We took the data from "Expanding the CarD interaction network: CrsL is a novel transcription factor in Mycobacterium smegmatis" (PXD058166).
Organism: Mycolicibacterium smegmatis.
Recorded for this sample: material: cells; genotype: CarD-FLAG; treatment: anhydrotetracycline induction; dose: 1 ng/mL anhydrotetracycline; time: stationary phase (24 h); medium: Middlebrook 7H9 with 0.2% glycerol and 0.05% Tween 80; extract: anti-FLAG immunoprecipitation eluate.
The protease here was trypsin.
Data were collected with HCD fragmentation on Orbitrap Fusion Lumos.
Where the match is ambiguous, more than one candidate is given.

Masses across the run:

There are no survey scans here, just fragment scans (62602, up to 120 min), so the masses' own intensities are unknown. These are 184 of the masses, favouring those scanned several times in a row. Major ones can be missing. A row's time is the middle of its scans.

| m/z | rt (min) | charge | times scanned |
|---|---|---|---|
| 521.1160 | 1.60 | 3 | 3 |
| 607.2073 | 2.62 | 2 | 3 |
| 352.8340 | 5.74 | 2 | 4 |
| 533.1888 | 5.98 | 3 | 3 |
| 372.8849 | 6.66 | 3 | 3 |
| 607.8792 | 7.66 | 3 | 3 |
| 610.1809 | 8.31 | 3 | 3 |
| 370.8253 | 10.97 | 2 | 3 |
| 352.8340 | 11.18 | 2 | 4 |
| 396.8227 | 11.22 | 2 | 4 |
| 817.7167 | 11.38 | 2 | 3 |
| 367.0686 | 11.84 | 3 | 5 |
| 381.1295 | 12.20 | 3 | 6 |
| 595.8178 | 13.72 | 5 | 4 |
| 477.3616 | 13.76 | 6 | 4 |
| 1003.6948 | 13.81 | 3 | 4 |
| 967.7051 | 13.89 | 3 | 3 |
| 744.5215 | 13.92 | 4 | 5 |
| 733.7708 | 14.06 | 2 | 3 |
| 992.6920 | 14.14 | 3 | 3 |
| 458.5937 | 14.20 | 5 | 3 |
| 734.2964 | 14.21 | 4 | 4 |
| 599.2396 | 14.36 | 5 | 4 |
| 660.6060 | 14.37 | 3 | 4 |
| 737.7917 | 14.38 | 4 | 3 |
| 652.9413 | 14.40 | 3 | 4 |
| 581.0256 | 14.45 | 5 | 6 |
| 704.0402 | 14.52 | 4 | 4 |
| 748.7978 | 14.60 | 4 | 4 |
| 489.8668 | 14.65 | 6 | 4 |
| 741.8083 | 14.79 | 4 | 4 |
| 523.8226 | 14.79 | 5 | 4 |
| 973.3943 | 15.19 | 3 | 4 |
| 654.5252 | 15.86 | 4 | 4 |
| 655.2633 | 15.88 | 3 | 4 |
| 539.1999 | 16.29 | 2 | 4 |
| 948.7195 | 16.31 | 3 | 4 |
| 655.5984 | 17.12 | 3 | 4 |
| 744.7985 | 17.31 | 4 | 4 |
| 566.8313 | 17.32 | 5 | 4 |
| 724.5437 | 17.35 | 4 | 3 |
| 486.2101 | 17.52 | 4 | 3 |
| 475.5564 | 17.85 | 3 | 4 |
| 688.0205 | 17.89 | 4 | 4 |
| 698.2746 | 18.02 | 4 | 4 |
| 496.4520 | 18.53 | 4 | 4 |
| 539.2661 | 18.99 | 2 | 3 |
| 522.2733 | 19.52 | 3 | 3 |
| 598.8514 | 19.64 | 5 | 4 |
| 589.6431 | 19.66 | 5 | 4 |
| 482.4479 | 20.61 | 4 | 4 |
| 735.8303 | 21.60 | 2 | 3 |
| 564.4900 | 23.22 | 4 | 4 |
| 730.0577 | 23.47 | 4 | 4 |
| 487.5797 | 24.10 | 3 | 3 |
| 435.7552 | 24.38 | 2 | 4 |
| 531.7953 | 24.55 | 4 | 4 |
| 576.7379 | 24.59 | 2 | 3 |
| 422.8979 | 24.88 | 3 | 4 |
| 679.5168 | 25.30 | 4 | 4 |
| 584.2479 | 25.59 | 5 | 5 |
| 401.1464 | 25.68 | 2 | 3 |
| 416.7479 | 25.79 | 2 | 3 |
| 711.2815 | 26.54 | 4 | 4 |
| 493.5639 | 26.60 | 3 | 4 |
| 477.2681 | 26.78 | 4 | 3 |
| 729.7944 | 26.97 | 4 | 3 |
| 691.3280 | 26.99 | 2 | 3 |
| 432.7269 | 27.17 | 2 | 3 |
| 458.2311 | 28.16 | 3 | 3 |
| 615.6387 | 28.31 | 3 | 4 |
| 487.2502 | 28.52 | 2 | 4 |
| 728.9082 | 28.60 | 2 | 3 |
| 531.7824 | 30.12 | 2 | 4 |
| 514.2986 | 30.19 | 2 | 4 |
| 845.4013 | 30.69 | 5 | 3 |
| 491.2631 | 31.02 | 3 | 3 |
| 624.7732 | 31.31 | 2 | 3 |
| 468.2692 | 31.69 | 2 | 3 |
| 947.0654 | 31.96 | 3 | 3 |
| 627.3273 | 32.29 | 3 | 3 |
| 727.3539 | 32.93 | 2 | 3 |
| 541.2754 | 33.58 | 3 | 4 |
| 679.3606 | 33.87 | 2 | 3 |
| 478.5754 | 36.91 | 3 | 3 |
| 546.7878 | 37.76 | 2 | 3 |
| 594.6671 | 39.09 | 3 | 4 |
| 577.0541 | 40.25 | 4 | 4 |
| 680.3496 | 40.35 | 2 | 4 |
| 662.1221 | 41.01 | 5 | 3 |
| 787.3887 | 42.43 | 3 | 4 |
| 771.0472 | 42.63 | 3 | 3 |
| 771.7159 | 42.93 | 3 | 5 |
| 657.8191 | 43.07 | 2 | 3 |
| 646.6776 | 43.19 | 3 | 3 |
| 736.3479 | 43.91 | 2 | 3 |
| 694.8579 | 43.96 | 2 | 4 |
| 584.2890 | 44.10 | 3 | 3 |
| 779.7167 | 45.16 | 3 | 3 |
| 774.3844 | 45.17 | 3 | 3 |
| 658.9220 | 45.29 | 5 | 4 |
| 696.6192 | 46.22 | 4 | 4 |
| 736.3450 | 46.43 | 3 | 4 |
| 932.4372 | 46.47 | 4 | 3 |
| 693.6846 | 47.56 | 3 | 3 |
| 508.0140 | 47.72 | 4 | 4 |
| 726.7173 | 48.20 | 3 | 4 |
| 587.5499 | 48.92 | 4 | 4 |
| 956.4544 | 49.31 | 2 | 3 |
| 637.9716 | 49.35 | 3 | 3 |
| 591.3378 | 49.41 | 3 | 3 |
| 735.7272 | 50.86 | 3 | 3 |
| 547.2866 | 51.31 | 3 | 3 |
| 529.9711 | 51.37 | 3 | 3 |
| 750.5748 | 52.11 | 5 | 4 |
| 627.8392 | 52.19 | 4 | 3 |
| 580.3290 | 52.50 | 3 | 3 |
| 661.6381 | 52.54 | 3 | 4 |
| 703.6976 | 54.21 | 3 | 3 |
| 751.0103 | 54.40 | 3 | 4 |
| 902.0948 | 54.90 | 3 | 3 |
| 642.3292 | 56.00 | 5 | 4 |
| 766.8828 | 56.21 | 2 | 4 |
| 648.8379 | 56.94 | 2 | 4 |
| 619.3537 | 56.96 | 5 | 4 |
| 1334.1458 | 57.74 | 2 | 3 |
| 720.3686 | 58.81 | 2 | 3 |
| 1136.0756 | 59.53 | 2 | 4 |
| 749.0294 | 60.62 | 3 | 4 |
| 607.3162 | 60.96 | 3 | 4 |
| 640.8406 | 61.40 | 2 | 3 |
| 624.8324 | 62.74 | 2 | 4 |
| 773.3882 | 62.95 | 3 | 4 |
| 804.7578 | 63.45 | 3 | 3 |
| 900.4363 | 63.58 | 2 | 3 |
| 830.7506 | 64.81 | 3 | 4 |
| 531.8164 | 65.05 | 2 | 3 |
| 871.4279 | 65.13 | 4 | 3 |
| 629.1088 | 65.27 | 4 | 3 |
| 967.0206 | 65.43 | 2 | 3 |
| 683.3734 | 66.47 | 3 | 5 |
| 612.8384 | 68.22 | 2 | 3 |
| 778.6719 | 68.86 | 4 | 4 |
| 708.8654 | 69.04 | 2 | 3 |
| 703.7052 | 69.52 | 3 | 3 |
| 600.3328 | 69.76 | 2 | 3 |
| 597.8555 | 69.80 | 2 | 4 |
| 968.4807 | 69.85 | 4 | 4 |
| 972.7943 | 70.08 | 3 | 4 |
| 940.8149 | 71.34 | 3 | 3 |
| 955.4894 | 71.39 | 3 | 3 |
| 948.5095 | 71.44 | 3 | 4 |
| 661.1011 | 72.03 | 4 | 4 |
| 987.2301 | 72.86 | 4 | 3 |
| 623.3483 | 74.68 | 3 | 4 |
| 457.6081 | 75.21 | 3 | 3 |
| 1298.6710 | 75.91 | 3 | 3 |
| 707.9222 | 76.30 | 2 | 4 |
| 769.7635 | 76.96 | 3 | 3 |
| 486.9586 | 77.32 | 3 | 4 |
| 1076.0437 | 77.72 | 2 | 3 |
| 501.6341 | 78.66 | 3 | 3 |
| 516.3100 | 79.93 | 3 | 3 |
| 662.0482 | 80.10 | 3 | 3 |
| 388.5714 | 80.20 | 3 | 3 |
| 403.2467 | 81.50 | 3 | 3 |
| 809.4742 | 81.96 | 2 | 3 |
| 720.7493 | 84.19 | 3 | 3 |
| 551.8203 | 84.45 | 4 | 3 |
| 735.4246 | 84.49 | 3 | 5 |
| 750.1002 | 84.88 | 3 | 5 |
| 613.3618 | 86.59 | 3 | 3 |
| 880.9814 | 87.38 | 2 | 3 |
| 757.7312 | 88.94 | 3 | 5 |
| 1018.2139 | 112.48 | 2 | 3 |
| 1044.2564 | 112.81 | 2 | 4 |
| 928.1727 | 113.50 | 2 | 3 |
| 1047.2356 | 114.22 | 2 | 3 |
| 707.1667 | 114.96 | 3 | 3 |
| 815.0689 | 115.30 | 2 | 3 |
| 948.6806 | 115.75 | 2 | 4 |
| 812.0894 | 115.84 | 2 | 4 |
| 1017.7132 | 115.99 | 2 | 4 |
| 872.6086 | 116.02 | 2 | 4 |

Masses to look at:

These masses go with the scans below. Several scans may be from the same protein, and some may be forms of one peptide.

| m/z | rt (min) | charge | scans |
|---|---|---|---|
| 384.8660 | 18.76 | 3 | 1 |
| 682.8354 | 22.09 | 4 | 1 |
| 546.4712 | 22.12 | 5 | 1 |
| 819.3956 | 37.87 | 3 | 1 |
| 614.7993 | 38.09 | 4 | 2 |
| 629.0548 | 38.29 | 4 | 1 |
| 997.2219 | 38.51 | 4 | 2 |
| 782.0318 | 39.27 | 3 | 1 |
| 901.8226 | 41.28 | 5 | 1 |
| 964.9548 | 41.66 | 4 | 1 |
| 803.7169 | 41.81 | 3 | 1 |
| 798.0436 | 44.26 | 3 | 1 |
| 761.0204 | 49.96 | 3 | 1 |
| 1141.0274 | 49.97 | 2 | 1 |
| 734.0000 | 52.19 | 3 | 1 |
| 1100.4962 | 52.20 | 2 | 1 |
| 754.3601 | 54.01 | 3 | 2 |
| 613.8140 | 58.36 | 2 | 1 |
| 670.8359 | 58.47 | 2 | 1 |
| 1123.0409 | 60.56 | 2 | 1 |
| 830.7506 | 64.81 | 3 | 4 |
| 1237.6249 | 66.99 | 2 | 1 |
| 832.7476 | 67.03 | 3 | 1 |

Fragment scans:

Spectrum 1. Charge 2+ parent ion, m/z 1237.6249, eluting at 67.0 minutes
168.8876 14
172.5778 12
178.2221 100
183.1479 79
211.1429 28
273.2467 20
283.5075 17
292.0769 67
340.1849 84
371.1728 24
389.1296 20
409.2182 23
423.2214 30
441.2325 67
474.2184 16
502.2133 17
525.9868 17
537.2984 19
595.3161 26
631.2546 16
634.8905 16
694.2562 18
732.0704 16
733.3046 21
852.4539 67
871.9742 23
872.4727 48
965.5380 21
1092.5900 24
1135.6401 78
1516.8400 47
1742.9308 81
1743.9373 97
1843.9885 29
Peak annotations:
m/z 409.2182: y3
m/z 595.3161: y5
m/z 852.4539: y8
m/z 965.5380: y9
m/z 1135.6401: y11
m/z 1516.8400: y15
m/z 1742.9308: y17
m/z 871.9742: y17++
m/z 1843.9885: y18
m/z 292.0769: b2
m/z 389.1296: b3
m/z 502.2133: b4
m/z 631.2546: b5
m/z 474.2184: a4
m/z 183.1479: int(PI-CO)
m/z 211.1429: int(PI)
m/z 340.1849: int(PIE)
m/z 371.1728: int(C[Carbamidomethyl]PI)
m/z 441.2325: int(PIET)
m/z 1743.9373: y17 isotope
Sequences that fit:
  MC[Carbamidomethyl]PIETPEGPNIGLIGSLSVYAR - 99%

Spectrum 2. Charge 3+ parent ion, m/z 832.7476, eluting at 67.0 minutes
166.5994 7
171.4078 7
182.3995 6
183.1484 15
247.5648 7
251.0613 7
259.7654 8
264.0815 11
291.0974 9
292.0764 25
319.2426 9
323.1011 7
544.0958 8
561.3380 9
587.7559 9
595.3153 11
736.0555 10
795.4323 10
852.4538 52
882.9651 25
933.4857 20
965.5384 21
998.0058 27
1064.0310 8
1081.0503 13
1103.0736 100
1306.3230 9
Peak annotations:
m/z 595.3153: y5
m/z 795.4323: y7
m/z 852.4538: y8
m/z 965.5384: y9
m/z 882.9651: y17++
m/z 933.4857: y18++
m/z 998.0058: y19++
m/z 1103.0736: y21++
m/z 292.0764: b2
m/z 264.0815: a2
Sequences that fit:
  MC[Carbamidomethyl]PIETPEGPNIGLIGSLSVYAR and a sodium ion in place of a proton (+21.982 Da), position not fixed by the fragments - 40%

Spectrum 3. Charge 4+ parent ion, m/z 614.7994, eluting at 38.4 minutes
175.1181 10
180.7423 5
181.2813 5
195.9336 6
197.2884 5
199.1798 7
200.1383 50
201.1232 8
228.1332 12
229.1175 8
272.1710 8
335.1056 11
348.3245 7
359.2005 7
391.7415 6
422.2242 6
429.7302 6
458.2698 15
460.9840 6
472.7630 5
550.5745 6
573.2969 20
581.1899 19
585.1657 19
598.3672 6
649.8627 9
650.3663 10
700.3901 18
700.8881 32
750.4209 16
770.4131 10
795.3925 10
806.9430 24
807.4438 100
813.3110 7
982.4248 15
Peak annotations:
m/z 175.1181: y1
m/z 272.1710: y2
m/z 359.2005: y3
m/z 458.2698: y4
m/z 573.2969: y5
m/z 982.4248: y8
m/z 795.3925: b15++
Sequences that fit:
  KKGGEVEFVSADQVDYMDVSPR - 90%

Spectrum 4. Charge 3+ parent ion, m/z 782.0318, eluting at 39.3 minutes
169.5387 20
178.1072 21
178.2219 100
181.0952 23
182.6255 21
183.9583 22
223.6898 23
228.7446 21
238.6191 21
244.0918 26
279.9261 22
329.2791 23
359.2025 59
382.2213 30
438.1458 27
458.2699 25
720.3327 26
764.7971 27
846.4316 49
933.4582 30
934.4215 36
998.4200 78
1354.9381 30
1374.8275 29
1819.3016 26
Peak annotations:
m/z 359.2025: y3
m/z 458.2699: y4
m/z 720.3327: y6
m/z 998.4200: y8
m/z 846.4316: b8
m/z 933.4582: b9
m/z 934.4215: y8-CH4SO
m/z 244.0918: int(GGE)
Sequences that fit:
  KGGEVEFVSADQVDYM[Oxidation]DVSPR - 90%

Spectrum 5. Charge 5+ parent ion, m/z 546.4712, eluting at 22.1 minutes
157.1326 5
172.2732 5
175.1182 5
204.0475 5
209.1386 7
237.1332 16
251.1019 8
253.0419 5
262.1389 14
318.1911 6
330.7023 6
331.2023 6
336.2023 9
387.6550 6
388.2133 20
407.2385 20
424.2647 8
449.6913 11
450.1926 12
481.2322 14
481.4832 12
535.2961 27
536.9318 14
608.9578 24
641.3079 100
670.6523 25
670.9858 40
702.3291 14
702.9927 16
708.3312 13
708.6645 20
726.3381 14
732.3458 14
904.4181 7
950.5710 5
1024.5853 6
Peak annotations:
m/z 175.1182: y1
m/z 330.7023: y5++
m/z 388.2133: y6++
m/z 536.9318: y13+++
m/z 641.3079: y16+++
m/z 708.3312: y18+++
m/z 237.1332: b2
m/z 336.2023: b3
m/z 407.2385: b4
m/z 535.2961: b5
m/z 608.9578: b17+++
m/z 318.1911: b3-H2O
m/z 904.4181: b17-NH3++
m/z 209.1386: a2
m/z 708.6645: y18+++ isotope
Sequences that fit:
  HVVAQANSPTDENGRFTEDRVMVR - 90%

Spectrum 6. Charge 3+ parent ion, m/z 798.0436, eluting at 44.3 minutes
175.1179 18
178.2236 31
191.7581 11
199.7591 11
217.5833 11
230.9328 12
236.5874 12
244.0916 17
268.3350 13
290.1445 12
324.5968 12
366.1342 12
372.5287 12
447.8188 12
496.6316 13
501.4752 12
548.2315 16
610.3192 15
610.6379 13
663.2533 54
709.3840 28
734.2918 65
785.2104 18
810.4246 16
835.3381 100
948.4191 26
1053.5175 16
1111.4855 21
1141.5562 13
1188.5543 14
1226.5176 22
Peak annotations:
m/z 175.1179: y1
m/z 290.1445: y2
m/z 548.2315: y4
m/z 663.2533: y5
m/z 734.2918: y6
m/z 835.3381: y7
m/z 948.4191: y8
m/z 1111.4855: y9
m/z 1226.5176: y10
m/z 610.3192: b6
m/z 709.3840: b7
m/z 810.4246: b8
m/z 1053.5175: b10
m/z 244.0916: int(DQ)
Sequences that fit:
  KVEN[Ammonia-loss]GVVTDQIDYLTADEEDR - 70%

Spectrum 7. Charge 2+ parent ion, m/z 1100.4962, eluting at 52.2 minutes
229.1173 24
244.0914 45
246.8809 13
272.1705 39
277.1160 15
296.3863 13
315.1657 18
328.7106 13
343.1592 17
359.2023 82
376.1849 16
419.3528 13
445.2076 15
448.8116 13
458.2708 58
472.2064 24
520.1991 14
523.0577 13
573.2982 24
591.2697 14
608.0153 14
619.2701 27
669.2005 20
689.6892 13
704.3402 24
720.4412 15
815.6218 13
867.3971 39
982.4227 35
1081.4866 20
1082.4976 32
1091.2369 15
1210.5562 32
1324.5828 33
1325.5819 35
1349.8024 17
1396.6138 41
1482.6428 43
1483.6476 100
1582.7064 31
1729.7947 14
Relative to scan 3, the neutral mass is about 256.19 Da lighter. The peaks in common include scan 3's y2, y3, y4, y5 and y8.
Peak annotations:
m/z 272.1705: y2
m/z 359.2023: y3
m/z 458.2708: y4
m/z 573.2982: y5
m/z 704.3402: y6
m/z 867.3971: y7
m/z 982.4227: y8
m/z 1081.4866: y9
m/z 1324.5828: y11
m/z 1482.6428: y13
m/z 244.0914: b3
m/z 343.1592: b4
m/z 472.2064: b5
m/z 619.2701: b6
m/z 315.1657: a4
m/z 229.1173: int(EV)
m/z 277.1160: int(EF)
m/z 376.1849: int(VEF)
m/z 1325.5819: y11 isotope
Sequences that fit:
  GGEVEFVSADQVDYMDVSPR - 99%

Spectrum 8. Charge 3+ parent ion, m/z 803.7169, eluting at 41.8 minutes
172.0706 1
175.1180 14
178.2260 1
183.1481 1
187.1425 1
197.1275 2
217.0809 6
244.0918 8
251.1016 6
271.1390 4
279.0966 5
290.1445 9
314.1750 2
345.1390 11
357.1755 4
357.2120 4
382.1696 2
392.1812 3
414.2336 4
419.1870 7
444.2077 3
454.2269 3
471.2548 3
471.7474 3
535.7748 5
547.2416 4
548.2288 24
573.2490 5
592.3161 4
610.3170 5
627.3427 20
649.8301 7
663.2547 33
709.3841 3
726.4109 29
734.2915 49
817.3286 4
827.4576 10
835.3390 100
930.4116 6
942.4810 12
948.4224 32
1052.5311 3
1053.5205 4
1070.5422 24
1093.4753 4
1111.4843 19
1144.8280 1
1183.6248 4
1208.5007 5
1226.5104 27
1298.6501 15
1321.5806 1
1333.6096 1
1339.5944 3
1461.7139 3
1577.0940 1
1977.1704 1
Peak annotations:
m/z 175.1180: y1
m/z 290.1445: y2
m/z 419.1870: y3
m/z 548.2288: y4
m/z 663.2547: y5
m/z 734.2915: y6
m/z 835.3390: y7
m/z 948.4224: y8
m/z 1111.4843: y9
m/z 1226.5104: y10
m/z 1339.5944: y11
m/z 357.2120: b3
m/z 471.2548: b4
m/z 627.3427: b6
m/z 314.1750: b6++
m/z 726.4109: b7
m/z 827.4576: b8
m/z 414.2336: b8++
m/z 942.4810: b9
m/z 471.7474: b9++
m/z 1070.5422: b10
m/z 535.7748: b10++
m/z 1183.6248: b11
m/z 592.3161: b11++
m/z 1298.6501: b12
m/z 649.8301: b12++
m/z 1461.7139: b13
m/z 817.3286: y7-H2O
m/z 930.4116: y8-H2O
m/z 1093.4753: y9-H2O
m/z 547.2416: y9-H2O++
m/z 1208.5007: y10-H2O
m/z 1321.5806: y11-H2O
m/z 454.2269: b4-NH3
m/z 610.3170: b6-NH3
m/z 709.3841: b7-NH3
m/z 1052.5311: b10-H2O
m/z 1053.5205: b10-NH3
m/z 172.0706: int(NG)
m/z 217.0809: int(TD)
m/z 244.0918: int(EN)
m/z 251.1016: int(DY-CO)
m/z 271.1390: int(NGV)
m/z 279.0966: int(DY)
m/z 345.1390: int(TDQ)
m/z 357.1755: int(DQI)
m/z 392.1812: int(IDY)
m/z 444.2077: int(VTDQ)
Sequences that fit:
  KVENGVVTDQIDYLTADEEDR - 99%

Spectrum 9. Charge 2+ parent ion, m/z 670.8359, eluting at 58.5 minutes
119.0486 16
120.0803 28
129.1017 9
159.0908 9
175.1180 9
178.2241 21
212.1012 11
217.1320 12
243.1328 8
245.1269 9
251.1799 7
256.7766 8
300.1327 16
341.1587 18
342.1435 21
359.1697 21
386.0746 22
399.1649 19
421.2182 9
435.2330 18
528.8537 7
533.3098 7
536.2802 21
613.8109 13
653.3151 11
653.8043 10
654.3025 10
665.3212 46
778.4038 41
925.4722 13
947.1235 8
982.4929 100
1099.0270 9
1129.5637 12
Peak annotations:
m/z 175.1180: y1
m/z 435.2330: y3
m/z 536.2802: y4
m/z 665.3212: y5
m/z 778.4038: y6
m/z 925.4722: y7
m/z 982.4929: y8
m/z 1129.5637: y9
m/z 613.8109: y10++
m/z 212.1012: b2
m/z 359.1697: b3
m/z 341.1587: b3-H2O
m/z 342.1435: b3-NH3
m/z 399.1649: b4-NH3
m/z 217.1320: int(PF-CO)
m/z 243.1328: int(IE)
m/z 245.1269: int(PF)
m/z 120.0803: imm(F)
Sequences that fit:
  NPFGFIETPYR - 99%

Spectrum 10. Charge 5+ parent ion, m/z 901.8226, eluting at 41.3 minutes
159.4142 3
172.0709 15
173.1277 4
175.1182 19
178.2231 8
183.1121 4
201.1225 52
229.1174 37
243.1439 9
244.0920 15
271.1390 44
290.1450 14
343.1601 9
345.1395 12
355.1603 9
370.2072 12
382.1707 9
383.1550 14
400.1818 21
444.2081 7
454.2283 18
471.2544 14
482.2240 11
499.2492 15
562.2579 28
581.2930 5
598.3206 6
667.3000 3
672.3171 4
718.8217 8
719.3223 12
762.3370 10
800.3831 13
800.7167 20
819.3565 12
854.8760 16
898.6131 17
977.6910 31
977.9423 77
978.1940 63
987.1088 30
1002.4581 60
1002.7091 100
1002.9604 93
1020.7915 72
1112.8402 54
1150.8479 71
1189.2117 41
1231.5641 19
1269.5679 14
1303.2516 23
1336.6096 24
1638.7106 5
Peak annotations:
m/z 175.1182: y1
m/z 290.1450: y2
m/z 667.3000: y5
m/z 562.2579: y9++
m/z 718.8217: y12++
m/z 762.3370: y13++
m/z 819.3565: y14++
m/z 854.8760: y15++
m/z 800.3831: y21+++
m/z 1150.8479: y30+++
m/z 1269.5679: y33+++
m/z 1303.2516: y34+++
m/z 229.1174: b2
m/z 343.1601: b3
m/z 400.1818: b4
m/z 499.2492: b5
m/z 598.3206: b6
m/z 382.1707: b4-H2O
m/z 383.1550: b4-NH3
m/z 482.2240: b5-NH3
m/z 581.2930: b6-NH3
m/z 201.1225: a2
m/z 471.2544: a5
m/z 271.1390: int(NGV)
m/z 345.1395: int(TDQ)
m/z 370.2072: int(NGVV)
m/z 444.2081: int(VTDQ)
m/z 719.3223: y12++ isotope
m/z 800.7167: y21+++ isotope
Sequences that fit:
  VENGVVTDQIDYLTADEEDRHVVAQANSPTDENGRFTEDR - 90%

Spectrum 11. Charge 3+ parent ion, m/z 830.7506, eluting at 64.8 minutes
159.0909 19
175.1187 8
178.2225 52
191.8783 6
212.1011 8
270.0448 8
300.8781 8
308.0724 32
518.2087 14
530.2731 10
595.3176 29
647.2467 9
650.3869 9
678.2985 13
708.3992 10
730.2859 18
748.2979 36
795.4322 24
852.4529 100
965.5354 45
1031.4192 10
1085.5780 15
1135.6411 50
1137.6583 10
Against scan 1, this peptide measures about 15.99 Da heavier. The peaks in common include that scan's y5, y8, y9 and y11. Moved by the same mass: scan 1's b2 to 308.0724, b4 to 518.2087, b5 to 647.2467.
Peak annotations:
m/z 175.1187: y1
m/z 595.3176: y5
m/z 708.3992: y6
m/z 795.4322: y7
m/z 852.4529: y8
m/z 965.5354: y9
m/z 1135.6411: y11
m/z 308.0724: b2
m/z 518.2087: b4
m/z 647.2467: b5
m/z 748.2979: b6
m/z 1031.4192: b9
m/z 730.2859: b6-H2O
m/z 212.1011: int(PN)
Sequences that fit:
  M[Oxidation]C[Carbamidomethyl]PIETPEGPNIGLIGSLSVYAR - 99%

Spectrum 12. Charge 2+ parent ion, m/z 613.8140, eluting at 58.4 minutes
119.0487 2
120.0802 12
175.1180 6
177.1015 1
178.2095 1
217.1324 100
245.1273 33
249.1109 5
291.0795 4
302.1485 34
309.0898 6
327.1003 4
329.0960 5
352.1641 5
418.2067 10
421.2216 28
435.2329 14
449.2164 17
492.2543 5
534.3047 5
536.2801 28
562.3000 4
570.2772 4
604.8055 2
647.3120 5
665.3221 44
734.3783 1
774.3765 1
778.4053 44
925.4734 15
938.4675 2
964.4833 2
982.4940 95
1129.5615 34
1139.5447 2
Relative to scan 9, the neutral mass is about 114.04 Da lighter. The peaks in common include that scan's y1, y3, y4, y5, y6, y7, y8 and y9. Moved by the same mass: scan 9's b3 to 245.1273 (b2 here).
Peak annotations:
m/z 175.1180: y1
m/z 435.2329: y3
m/z 536.2801: y4
m/z 665.3221: y5
m/z 778.4053: y6
m/z 925.4734: y7
m/z 982.4940: y8
m/z 1129.5615: y9
m/z 245.1273: b2
m/z 302.1485: b3
m/z 449.2164: b4
m/z 562.3000: b5
m/z 418.2067: y3-NH3
m/z 647.3120: y5-H2O
m/z 964.4833: y8-H2O
m/z 774.3765: b7-H2O
m/z 217.1324: a2
m/z 421.2216: a4
m/z 534.3047: a5
m/z 604.8055: prec-H2O++
m/z 352.1641: int(FGF)
m/z 120.0802: imm(F)
Sequences that fit:
  PFGFIETPYR - 99%

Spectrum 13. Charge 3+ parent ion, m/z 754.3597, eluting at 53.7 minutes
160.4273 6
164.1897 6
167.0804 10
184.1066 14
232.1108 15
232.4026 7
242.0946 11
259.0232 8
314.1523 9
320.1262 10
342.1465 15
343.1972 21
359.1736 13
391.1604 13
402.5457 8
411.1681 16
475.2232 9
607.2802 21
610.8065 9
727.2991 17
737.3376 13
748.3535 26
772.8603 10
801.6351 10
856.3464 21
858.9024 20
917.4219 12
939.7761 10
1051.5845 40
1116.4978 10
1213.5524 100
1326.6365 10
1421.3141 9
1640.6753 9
Peak annotations:
m/z 475.2232: y4
m/z 727.2991: y6
m/z 856.3464: y7
m/z 1116.4978: y9
m/z 1213.5524: y10
m/z 607.2802: y10++
m/z 1326.6365: y11
m/z 737.3376: y12++
m/z 772.8603: y13++
m/z 858.9024: y15++
m/z 359.1736: b3
m/z 242.0946: b2-H2O
m/z 342.1465: b3-NH3
m/z 917.4219: b9-H2O
m/z 232.1108: a2
m/z 748.3535: prec-H2O+++
m/z 320.1262: int(TAM[Oxidation])
m/z 343.1972: int(VATA)
m/z 391.1604: int(ATAM[Oxidation])
Sequences that fit:
  QMVSVATAM[Oxidation]IPFLEHDDANR - 99%

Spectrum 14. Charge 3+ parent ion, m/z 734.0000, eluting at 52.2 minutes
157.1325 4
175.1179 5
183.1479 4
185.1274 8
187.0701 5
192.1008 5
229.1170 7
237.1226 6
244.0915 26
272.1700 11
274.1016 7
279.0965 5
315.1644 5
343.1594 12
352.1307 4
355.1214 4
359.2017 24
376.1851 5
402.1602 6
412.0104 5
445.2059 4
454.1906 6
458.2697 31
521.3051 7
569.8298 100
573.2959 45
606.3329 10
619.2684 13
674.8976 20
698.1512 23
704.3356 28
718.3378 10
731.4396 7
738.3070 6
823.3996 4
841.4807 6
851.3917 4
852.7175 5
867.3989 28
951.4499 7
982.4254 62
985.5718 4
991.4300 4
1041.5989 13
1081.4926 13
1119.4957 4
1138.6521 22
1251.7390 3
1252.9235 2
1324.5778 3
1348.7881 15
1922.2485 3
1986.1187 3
Same neutral mass as scan 7, in a different charge state and at about the same time. The peaks in common include that scan's y3, y4, y5, y6, y7, y8, y9 and y11.
Peak annotations:
m/z 175.1179: y1
m/z 272.1700: y2
m/z 359.2017: y3
m/z 458.2697: y4
m/z 573.2959: y5
m/z 704.3356: y6
m/z 867.3989: y7
m/z 982.4254: y8
m/z 1081.4926: y9
m/z 1324.5778: y11
m/z 244.0915: b3
m/z 343.1594: b4
m/z 619.2684: b6
m/z 718.3378: b7
m/z 991.4300: b10
m/z 1119.4957: b11
m/z 454.1906: b5-H2O
m/z 315.1644: a4
m/z 187.0701: int(GE)
m/z 229.1170: int(EV)
m/z 274.1016: int(SAD)
m/z 279.0965: int(DY)
m/z 376.1851: int(VEF)
m/z 402.1602: int(SADQ)
Sequences that fit:
  GGEVEFVSADQVDYMDVSPR - 99%

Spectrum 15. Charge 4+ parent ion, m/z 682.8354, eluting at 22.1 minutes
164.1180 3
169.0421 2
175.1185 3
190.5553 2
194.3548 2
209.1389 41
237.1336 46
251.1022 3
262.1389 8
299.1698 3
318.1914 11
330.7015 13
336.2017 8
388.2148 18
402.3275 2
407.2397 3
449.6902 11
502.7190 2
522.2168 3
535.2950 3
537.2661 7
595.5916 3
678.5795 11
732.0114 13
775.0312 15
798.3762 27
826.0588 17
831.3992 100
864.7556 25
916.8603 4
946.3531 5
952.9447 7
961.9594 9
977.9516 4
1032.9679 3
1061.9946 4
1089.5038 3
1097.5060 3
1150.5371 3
Same neutral mass as scan 5, in a different charge state and at about the same time. The peaks in common include scan 5's b2, b3, b4, b5, y1, y5++ and y6++.
Peak annotations:
m/z 175.1185: y1
m/z 330.7015: y5++
m/z 388.2148: y6++
m/z 1061.9946: y18++
m/z 1097.5060: y19++
m/z 732.0114: y19+++
m/z 798.3762: y21+++
m/z 831.3992: y22+++
m/z 237.1336: b2
m/z 336.2017: b3
m/z 407.2397: b4
m/z 535.2950: b5
m/z 952.9447: y16-NH3++
m/z 318.1914: b3-H2O
m/z 209.1389: a2
m/z 678.5795: prec-NH3++++
m/z 299.1698: int(VAQ)
Sequences that fit:
  HVVAQANSPTDENGRFTEDRVMVR - 90%

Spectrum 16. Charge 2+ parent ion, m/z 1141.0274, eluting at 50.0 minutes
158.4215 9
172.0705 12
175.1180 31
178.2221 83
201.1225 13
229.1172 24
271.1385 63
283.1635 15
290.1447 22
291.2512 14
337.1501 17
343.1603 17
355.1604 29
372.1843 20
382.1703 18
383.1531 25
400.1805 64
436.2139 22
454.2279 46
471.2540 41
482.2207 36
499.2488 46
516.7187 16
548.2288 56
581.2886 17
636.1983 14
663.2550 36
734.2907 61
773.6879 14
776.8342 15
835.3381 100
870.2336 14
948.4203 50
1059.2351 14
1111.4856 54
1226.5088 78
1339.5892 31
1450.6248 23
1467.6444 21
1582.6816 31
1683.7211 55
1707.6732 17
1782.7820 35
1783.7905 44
Compared with scan 8, the neutral mass is about 128.09 Da lighter. Recurring here: scan 8's y4, y5, y6, y7, y8, y9, y10 and y11. Shifted by that mass: scan 8's b3 to 229.1172 (b2 here), b4 to 343.1603 (b3 here), b6 to 499.2488 (b5 here).
Peak annotations:
m/z 175.1180: y1
m/z 290.1447: y2
m/z 548.2288: y4
m/z 663.2550: y5
m/z 734.2907: y6
m/z 835.3381: y7
m/z 948.4203: y8
m/z 1111.4856: y9
m/z 1226.5088: y10
m/z 1339.5892: y11
m/z 1467.6444: y12
m/z 1582.6816: y13
m/z 1683.7211: y14
m/z 1782.7820: y15
m/z 229.1172: b2
m/z 343.1603: b3
m/z 400.1805: b4
m/z 499.2488: b5
m/z 1450.6248: y12-NH3
m/z 382.1703: b4-H2O
m/z 383.1531: b4-NH3
m/z 482.2207: b5-NH3
m/z 581.2886: b6-NH3
m/z 201.1225: a2
m/z 372.1843: a4
m/z 471.2540: a5
m/z 172.0705: int(NG)
m/z 271.1385: int(NGV)
m/z 1783.7905: y15 isotope
Sequences that fit:
  VENGVVTDQIDYLTADEEDR - 99%

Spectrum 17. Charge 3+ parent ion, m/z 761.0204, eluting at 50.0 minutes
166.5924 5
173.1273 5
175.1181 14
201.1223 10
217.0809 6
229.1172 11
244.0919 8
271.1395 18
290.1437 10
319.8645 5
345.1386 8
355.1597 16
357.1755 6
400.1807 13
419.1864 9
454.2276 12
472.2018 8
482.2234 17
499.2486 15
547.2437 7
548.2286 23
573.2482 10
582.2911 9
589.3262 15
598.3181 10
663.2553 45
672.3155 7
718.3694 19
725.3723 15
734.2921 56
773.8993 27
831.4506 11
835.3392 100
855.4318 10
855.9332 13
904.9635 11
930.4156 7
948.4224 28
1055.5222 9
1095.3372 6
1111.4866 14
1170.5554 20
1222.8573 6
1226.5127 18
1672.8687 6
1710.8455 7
Same neutral mass as scan 16, at another charge and at about the same time. Recurring here: scan 16's y2, y4, y5, y6, y7, y8, y9 and y10.
Peak annotations:
m/z 175.1181: y1
m/z 290.1437: y2
m/z 419.1864: y3
m/z 548.2286: y4
m/z 663.2553: y5
m/z 734.2921: y6
m/z 835.3392: y7
m/z 948.4224: y8
m/z 1111.4866: y9
m/z 1226.5127: y10
m/z 229.1172: b2
m/z 400.1807: b4
m/z 499.2486: b5
m/z 598.3181: b6
m/z 1055.5222: b10
m/z 1170.5554: b11
m/z 930.4156: y8-H2O
m/z 547.2437: y9-H2O++
m/z 482.2234: b5-NH3
m/z 201.1223: a2
m/z 217.0809: int(TD)
m/z 244.0919: int(EN)
m/z 271.1395: int(NGV)
m/z 345.1386: int(TDQ)
m/z 357.1755: int(DQI)
m/z 472.2018: int(DQID)
Sequences that fit:
  VENGVVTDQIDYLTADEEDR - 99%

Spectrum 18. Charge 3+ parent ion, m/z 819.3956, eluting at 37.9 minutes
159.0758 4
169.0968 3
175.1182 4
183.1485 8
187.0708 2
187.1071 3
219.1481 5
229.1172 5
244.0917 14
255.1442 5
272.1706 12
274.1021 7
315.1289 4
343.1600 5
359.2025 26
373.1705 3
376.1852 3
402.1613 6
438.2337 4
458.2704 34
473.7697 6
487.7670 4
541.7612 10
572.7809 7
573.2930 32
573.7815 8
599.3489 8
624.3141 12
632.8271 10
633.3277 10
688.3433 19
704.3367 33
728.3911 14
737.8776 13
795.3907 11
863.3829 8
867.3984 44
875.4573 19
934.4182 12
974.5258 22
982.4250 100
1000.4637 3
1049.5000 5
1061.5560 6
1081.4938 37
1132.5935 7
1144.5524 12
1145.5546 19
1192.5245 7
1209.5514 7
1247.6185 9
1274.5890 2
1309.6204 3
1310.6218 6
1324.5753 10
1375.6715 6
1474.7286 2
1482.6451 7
Same neutral mass as scan 3, in a different charge state. The peaks in common include scan 3's b15++, y1, y2, y3, y4, y5 and y8.
Peak annotations:
m/z 175.1182: y1
m/z 272.1706: y2
m/z 359.2025: y3
m/z 458.2704: y4
m/z 573.2930: y5
m/z 704.3367: y6
m/z 867.3984: y7
m/z 982.4250: y8
m/z 1081.4938: y9
m/z 1209.5514: y10
m/z 1324.5753: y11
m/z 1482.6451: y13
m/z 599.3489: b6
m/z 728.3911: b7
m/z 875.4573: b8
m/z 438.2337: b8++
m/z 974.5258: b9
m/z 487.7670: b9++
m/z 1061.5560: b10
m/z 1132.5935: b11
m/z 1247.6185: b12
m/z 624.3141: b12++
m/z 1375.6715: b13
m/z 688.3433: b13++
m/z 737.8776: b14++
m/z 795.3907: b15++
m/z 255.1442: y2-NH3
m/z 1192.5245: y10-NH3
m/z 159.0758: int(SA)
m/z 187.0708: int(GE)
m/z 187.1071: int(VS)
m/z 229.1172: int(EV)
m/z 244.0917: int(DQ)
m/z 274.1021: int(SAD)
m/z 315.1289: int(ADQ)
m/z 343.1600: int(DQV)
m/z 373.1705: int(VSAD)
m/z 376.1852: int(VEF)
m/z 402.1613: int(SADQ)
Sequences that fit:
  KKGGEVEFVSADQVDYMDVSPR - 99%
Another precursor seems to contribute: PAKTDPADLGDVEPLADDTASQAR, 3+, precursor 818.40. Ions: b2 169.0968, y6 633.3277, y8 863.3829, y9 934.4182, y11 1144.5524, b13 1309.6204

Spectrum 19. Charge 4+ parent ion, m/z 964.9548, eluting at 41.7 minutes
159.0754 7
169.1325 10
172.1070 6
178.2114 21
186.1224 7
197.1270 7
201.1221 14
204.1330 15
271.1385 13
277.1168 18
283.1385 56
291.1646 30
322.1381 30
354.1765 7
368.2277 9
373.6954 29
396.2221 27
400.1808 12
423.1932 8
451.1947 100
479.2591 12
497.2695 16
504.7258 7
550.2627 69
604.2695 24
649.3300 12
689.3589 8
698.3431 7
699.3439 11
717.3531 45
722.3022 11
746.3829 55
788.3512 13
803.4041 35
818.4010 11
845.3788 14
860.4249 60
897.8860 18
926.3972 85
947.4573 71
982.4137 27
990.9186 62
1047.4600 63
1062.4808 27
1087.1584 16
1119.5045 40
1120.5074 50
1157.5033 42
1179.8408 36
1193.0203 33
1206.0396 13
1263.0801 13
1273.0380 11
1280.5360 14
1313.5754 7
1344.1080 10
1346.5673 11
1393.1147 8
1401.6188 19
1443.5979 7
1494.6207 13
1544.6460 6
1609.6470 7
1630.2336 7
Peak annotations:
m/z 788.3512: y7
m/z 1062.4808: y19++
m/z 1206.0396: y22++
m/z 1344.1080: y24++
m/z 1401.6188: y25++
m/z 1630.2336: y29++
m/z 1087.1584: y29+++
m/z 400.1808: b4
m/z 1393.1147: y25-NH3++
m/z 201.1221: a2
Sequences that fit:
  VENGVVTDQIDYLTADEEDRHVVAQANSPTDENGR - 60%
Another precursor seems to contribute: SAYPGQITSNM[Oxidation]FC[Carbamidomethyl]AGYLEGGKDSC[Carbamidomethyl]QGDSGGPVVC[Carbamidomethyl]SGK, 4+, precursor 965.17. Ions: b2 159.0754, y2 204.1330, y3 291.1646, b3 322.1381, y4 451.1947, y5 550.2627, b6 604.2695, y6 649.3300, b7 717.3531, y7 746.3829, y8 803.4041, b8 818.4010, y9 860.4249, y10 947.4573, y12 1119.5045, b12 1313.5754, y15 1494.6207, b14 1544.6460, y16 1609.6470

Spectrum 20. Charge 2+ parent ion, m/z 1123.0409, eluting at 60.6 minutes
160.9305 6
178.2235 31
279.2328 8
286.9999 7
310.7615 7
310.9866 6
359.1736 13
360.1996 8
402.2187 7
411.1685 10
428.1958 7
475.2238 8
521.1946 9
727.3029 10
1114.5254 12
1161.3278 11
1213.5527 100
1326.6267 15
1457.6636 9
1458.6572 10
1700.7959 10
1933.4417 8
Against scan 13, this peptide measures about 15.99 Da lighter. The peaks in common include scan 13's b3, y4, y6, y10 and y11.
Peak annotations:
m/z 360.1996: y3
m/z 475.2238: y4
m/z 727.3029: y6
m/z 1213.5527: y10
m/z 1326.6267: y11
m/z 1457.6636: y12
m/z 1700.7959: y15
m/z 359.1736: b3
m/z 428.1958: b4-H2O
m/z 1114.5254: prec-NH3++
m/z 1458.6572: y12 isotope
Sequences that fit:
  QMVSVATAMIPFLEHDDANR - 90%

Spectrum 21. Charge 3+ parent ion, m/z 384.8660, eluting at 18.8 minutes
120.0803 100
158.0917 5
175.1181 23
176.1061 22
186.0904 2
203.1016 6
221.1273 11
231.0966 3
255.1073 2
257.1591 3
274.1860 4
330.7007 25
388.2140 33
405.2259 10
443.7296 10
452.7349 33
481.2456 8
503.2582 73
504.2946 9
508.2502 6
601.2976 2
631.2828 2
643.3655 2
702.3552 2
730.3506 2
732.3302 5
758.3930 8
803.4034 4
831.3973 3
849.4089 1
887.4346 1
Relative to scan 15, this peptide measures about 1575.74 Da lighter. Shared peaks include scan 15's y1, y5++ and y6++.
Peak annotations:
m/z 175.1181: y1
m/z 274.1860: y2
m/z 405.2259: y3
m/z 504.2946: y4
m/z 330.7007: y5++
m/z 388.2140: y6++
m/z 452.7349: y7++
m/z 503.2582: y8++
m/z 158.0917: y1-NH3
m/z 257.1591: y2-NH3
m/z 643.3655: y5-NH3
m/z 758.3930: y6-NH3
m/z 887.4346: y7-NH3
m/z 443.7296: y7-H2O++
m/z 631.2828: b5-H2O
m/z 730.3506: b6-H2O
m/z 221.1273: a2
m/z 203.1016: int(TE-CO)
m/z 231.0966: int(TE)
m/z 120.0803: imm(F)
Sequences that fit:
  FTEDRVMVR - 99%

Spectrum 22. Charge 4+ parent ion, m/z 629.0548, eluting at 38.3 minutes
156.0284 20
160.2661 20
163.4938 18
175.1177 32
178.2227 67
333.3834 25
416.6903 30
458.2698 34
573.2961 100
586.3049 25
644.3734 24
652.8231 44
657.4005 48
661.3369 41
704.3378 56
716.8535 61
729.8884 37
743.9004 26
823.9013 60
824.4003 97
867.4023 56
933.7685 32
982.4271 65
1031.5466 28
Peak annotations:
m/z 175.1177: y1
m/z 458.2698: y4
m/z 573.2961: y5
m/z 704.3378: y6
m/z 867.4023: y7
m/z 982.4271: y8
m/z 1031.5466: b9
m/z 652.8231: b12++
m/z 716.8535: b13++
m/z 823.9013: b15++
m/z 586.3049: b11-H2O++
m/z 824.4003: b15++ isotope
Sequences that fit:
  [Carbamidomethyl]-KKGGEVEFVSADQVDYMDVSPR - 20%
  K[Carbamidomethyl]KGGEVEFVSADQVDYMDVSPR - 5%

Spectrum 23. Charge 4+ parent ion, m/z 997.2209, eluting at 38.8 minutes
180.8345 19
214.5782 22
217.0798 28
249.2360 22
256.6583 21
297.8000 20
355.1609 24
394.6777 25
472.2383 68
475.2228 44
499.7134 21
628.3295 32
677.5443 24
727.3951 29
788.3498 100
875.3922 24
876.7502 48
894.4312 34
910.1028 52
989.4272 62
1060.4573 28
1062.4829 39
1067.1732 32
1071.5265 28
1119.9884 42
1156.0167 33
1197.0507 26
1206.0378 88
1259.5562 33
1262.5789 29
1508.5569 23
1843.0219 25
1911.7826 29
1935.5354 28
Peak annotations:
m/z 475.2228: y4
m/z 788.3498: y7
m/z 394.6777: y7++
m/z 989.4272: y9
m/z 1060.4573: y10
m/z 1259.5562: y12
m/z 1062.4829: y19++
m/z 1119.9884: y20++
m/z 1206.0378: y22++
m/z 1262.5789: y23++
m/z 472.2383: b4
m/z 628.3295: b6
m/z 727.3951: b7
m/z 1071.5265: b10
m/z 876.7502: b23+++
m/z 217.0798: int(TD)
Sequences that fit:
  KVEN[Deamidated]GVVTDQIDYLTADEEDRHVVAQANSPTDENGR - 85%

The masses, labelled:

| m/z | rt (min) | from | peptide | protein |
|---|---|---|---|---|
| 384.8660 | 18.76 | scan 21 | FTEDRVMVR | rpoB |
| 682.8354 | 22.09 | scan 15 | HVVAQANSPTDENGRFTEDRVMVR | rpoB |
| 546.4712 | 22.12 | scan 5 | HVVAQANSPTDENGRFTEDRVMVR | rpoB |
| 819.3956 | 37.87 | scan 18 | KKGGEVEFVSADQVDYMDVSPR | rpoB |
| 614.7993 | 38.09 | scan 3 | KKGGEVEFVSADQVDYMDVSPR | rpoB |
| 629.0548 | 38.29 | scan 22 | [Carbamidomethyl]-KKGGEVEFVSADQVDYMDVSPR (only a guess) | rpoB, if the peptide is right |
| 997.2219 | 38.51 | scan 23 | KVEN[Deamidated]GVVTDQIDYLTADEEDRHVVAQANSPTDENGR | rpoB |
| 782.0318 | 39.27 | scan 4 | KGGEVEFVSADQVDYM[Oxidation]DVSPR | rpoB |
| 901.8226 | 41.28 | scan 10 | VENGVVTDQIDYLTADEEDRHVVAQANSPTDENGRFTEDR | rpoB |
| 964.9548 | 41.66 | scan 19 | VENGVVTDQIDYLTADEEDRHVVAQANSPTDENGR (uncertain) | rpoB, if the peptide is right |
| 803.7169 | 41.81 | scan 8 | KVENGVVTDQIDYLTADEEDR | rpoB |
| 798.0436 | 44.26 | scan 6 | KVEN[Ammonia-loss]GVVTDQIDYLTADEEDR (uncertain) | rpoB, if the peptide is right |
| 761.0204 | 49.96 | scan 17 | VENGVVTDQIDYLTADEEDR | rpoB |
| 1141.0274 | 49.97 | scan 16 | VENGVVTDQIDYLTADEEDR | rpoB |
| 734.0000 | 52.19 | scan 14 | GGEVEFVSADQVDYMDVSPR | rpoB |
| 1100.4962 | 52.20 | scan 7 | GGEVEFVSADQVDYMDVSPR | rpoB |
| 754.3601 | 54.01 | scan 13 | QMVSVATAM[Oxidation]IPFLEHDDANR | rpoB |
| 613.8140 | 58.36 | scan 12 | PFGFIETPYR | rpoB |
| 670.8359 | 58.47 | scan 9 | NPFGFIETPYR | rpoB |
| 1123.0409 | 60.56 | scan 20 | QMVSVATAMIPFLEHDDANR | rpoB |
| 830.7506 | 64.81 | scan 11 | M[Oxidation]C[Carbamidomethyl]PIETPEGPNIGLIGSLSVYAR | rpoB |
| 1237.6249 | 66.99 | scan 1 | MC[Carbamidomethyl]PIETPEGPNIGLIGSLSVYAR | rpoB |
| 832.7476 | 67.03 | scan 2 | MC[Carbamidomethyl]PIETPEGPNIGLIGSLSVYAR with a sodium ion in place of a proton (+21.982 Da); the site is not settled (only a guess) | rpoB, if the peptide is right |

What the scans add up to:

- Scans 1, 3, 4, 5, 7, 8, 9, 10, 11, 12, 13, 14, 15, 16, 17, 18, 20, 21 and 23: 13 peptides of DNA-directed RNA polymerase subunit beta (rpoB, P60281). These scans cover residues 474-496 and 498-595 of its 1169 residues. Scans 2, 6, 19 and 22 may belong here too.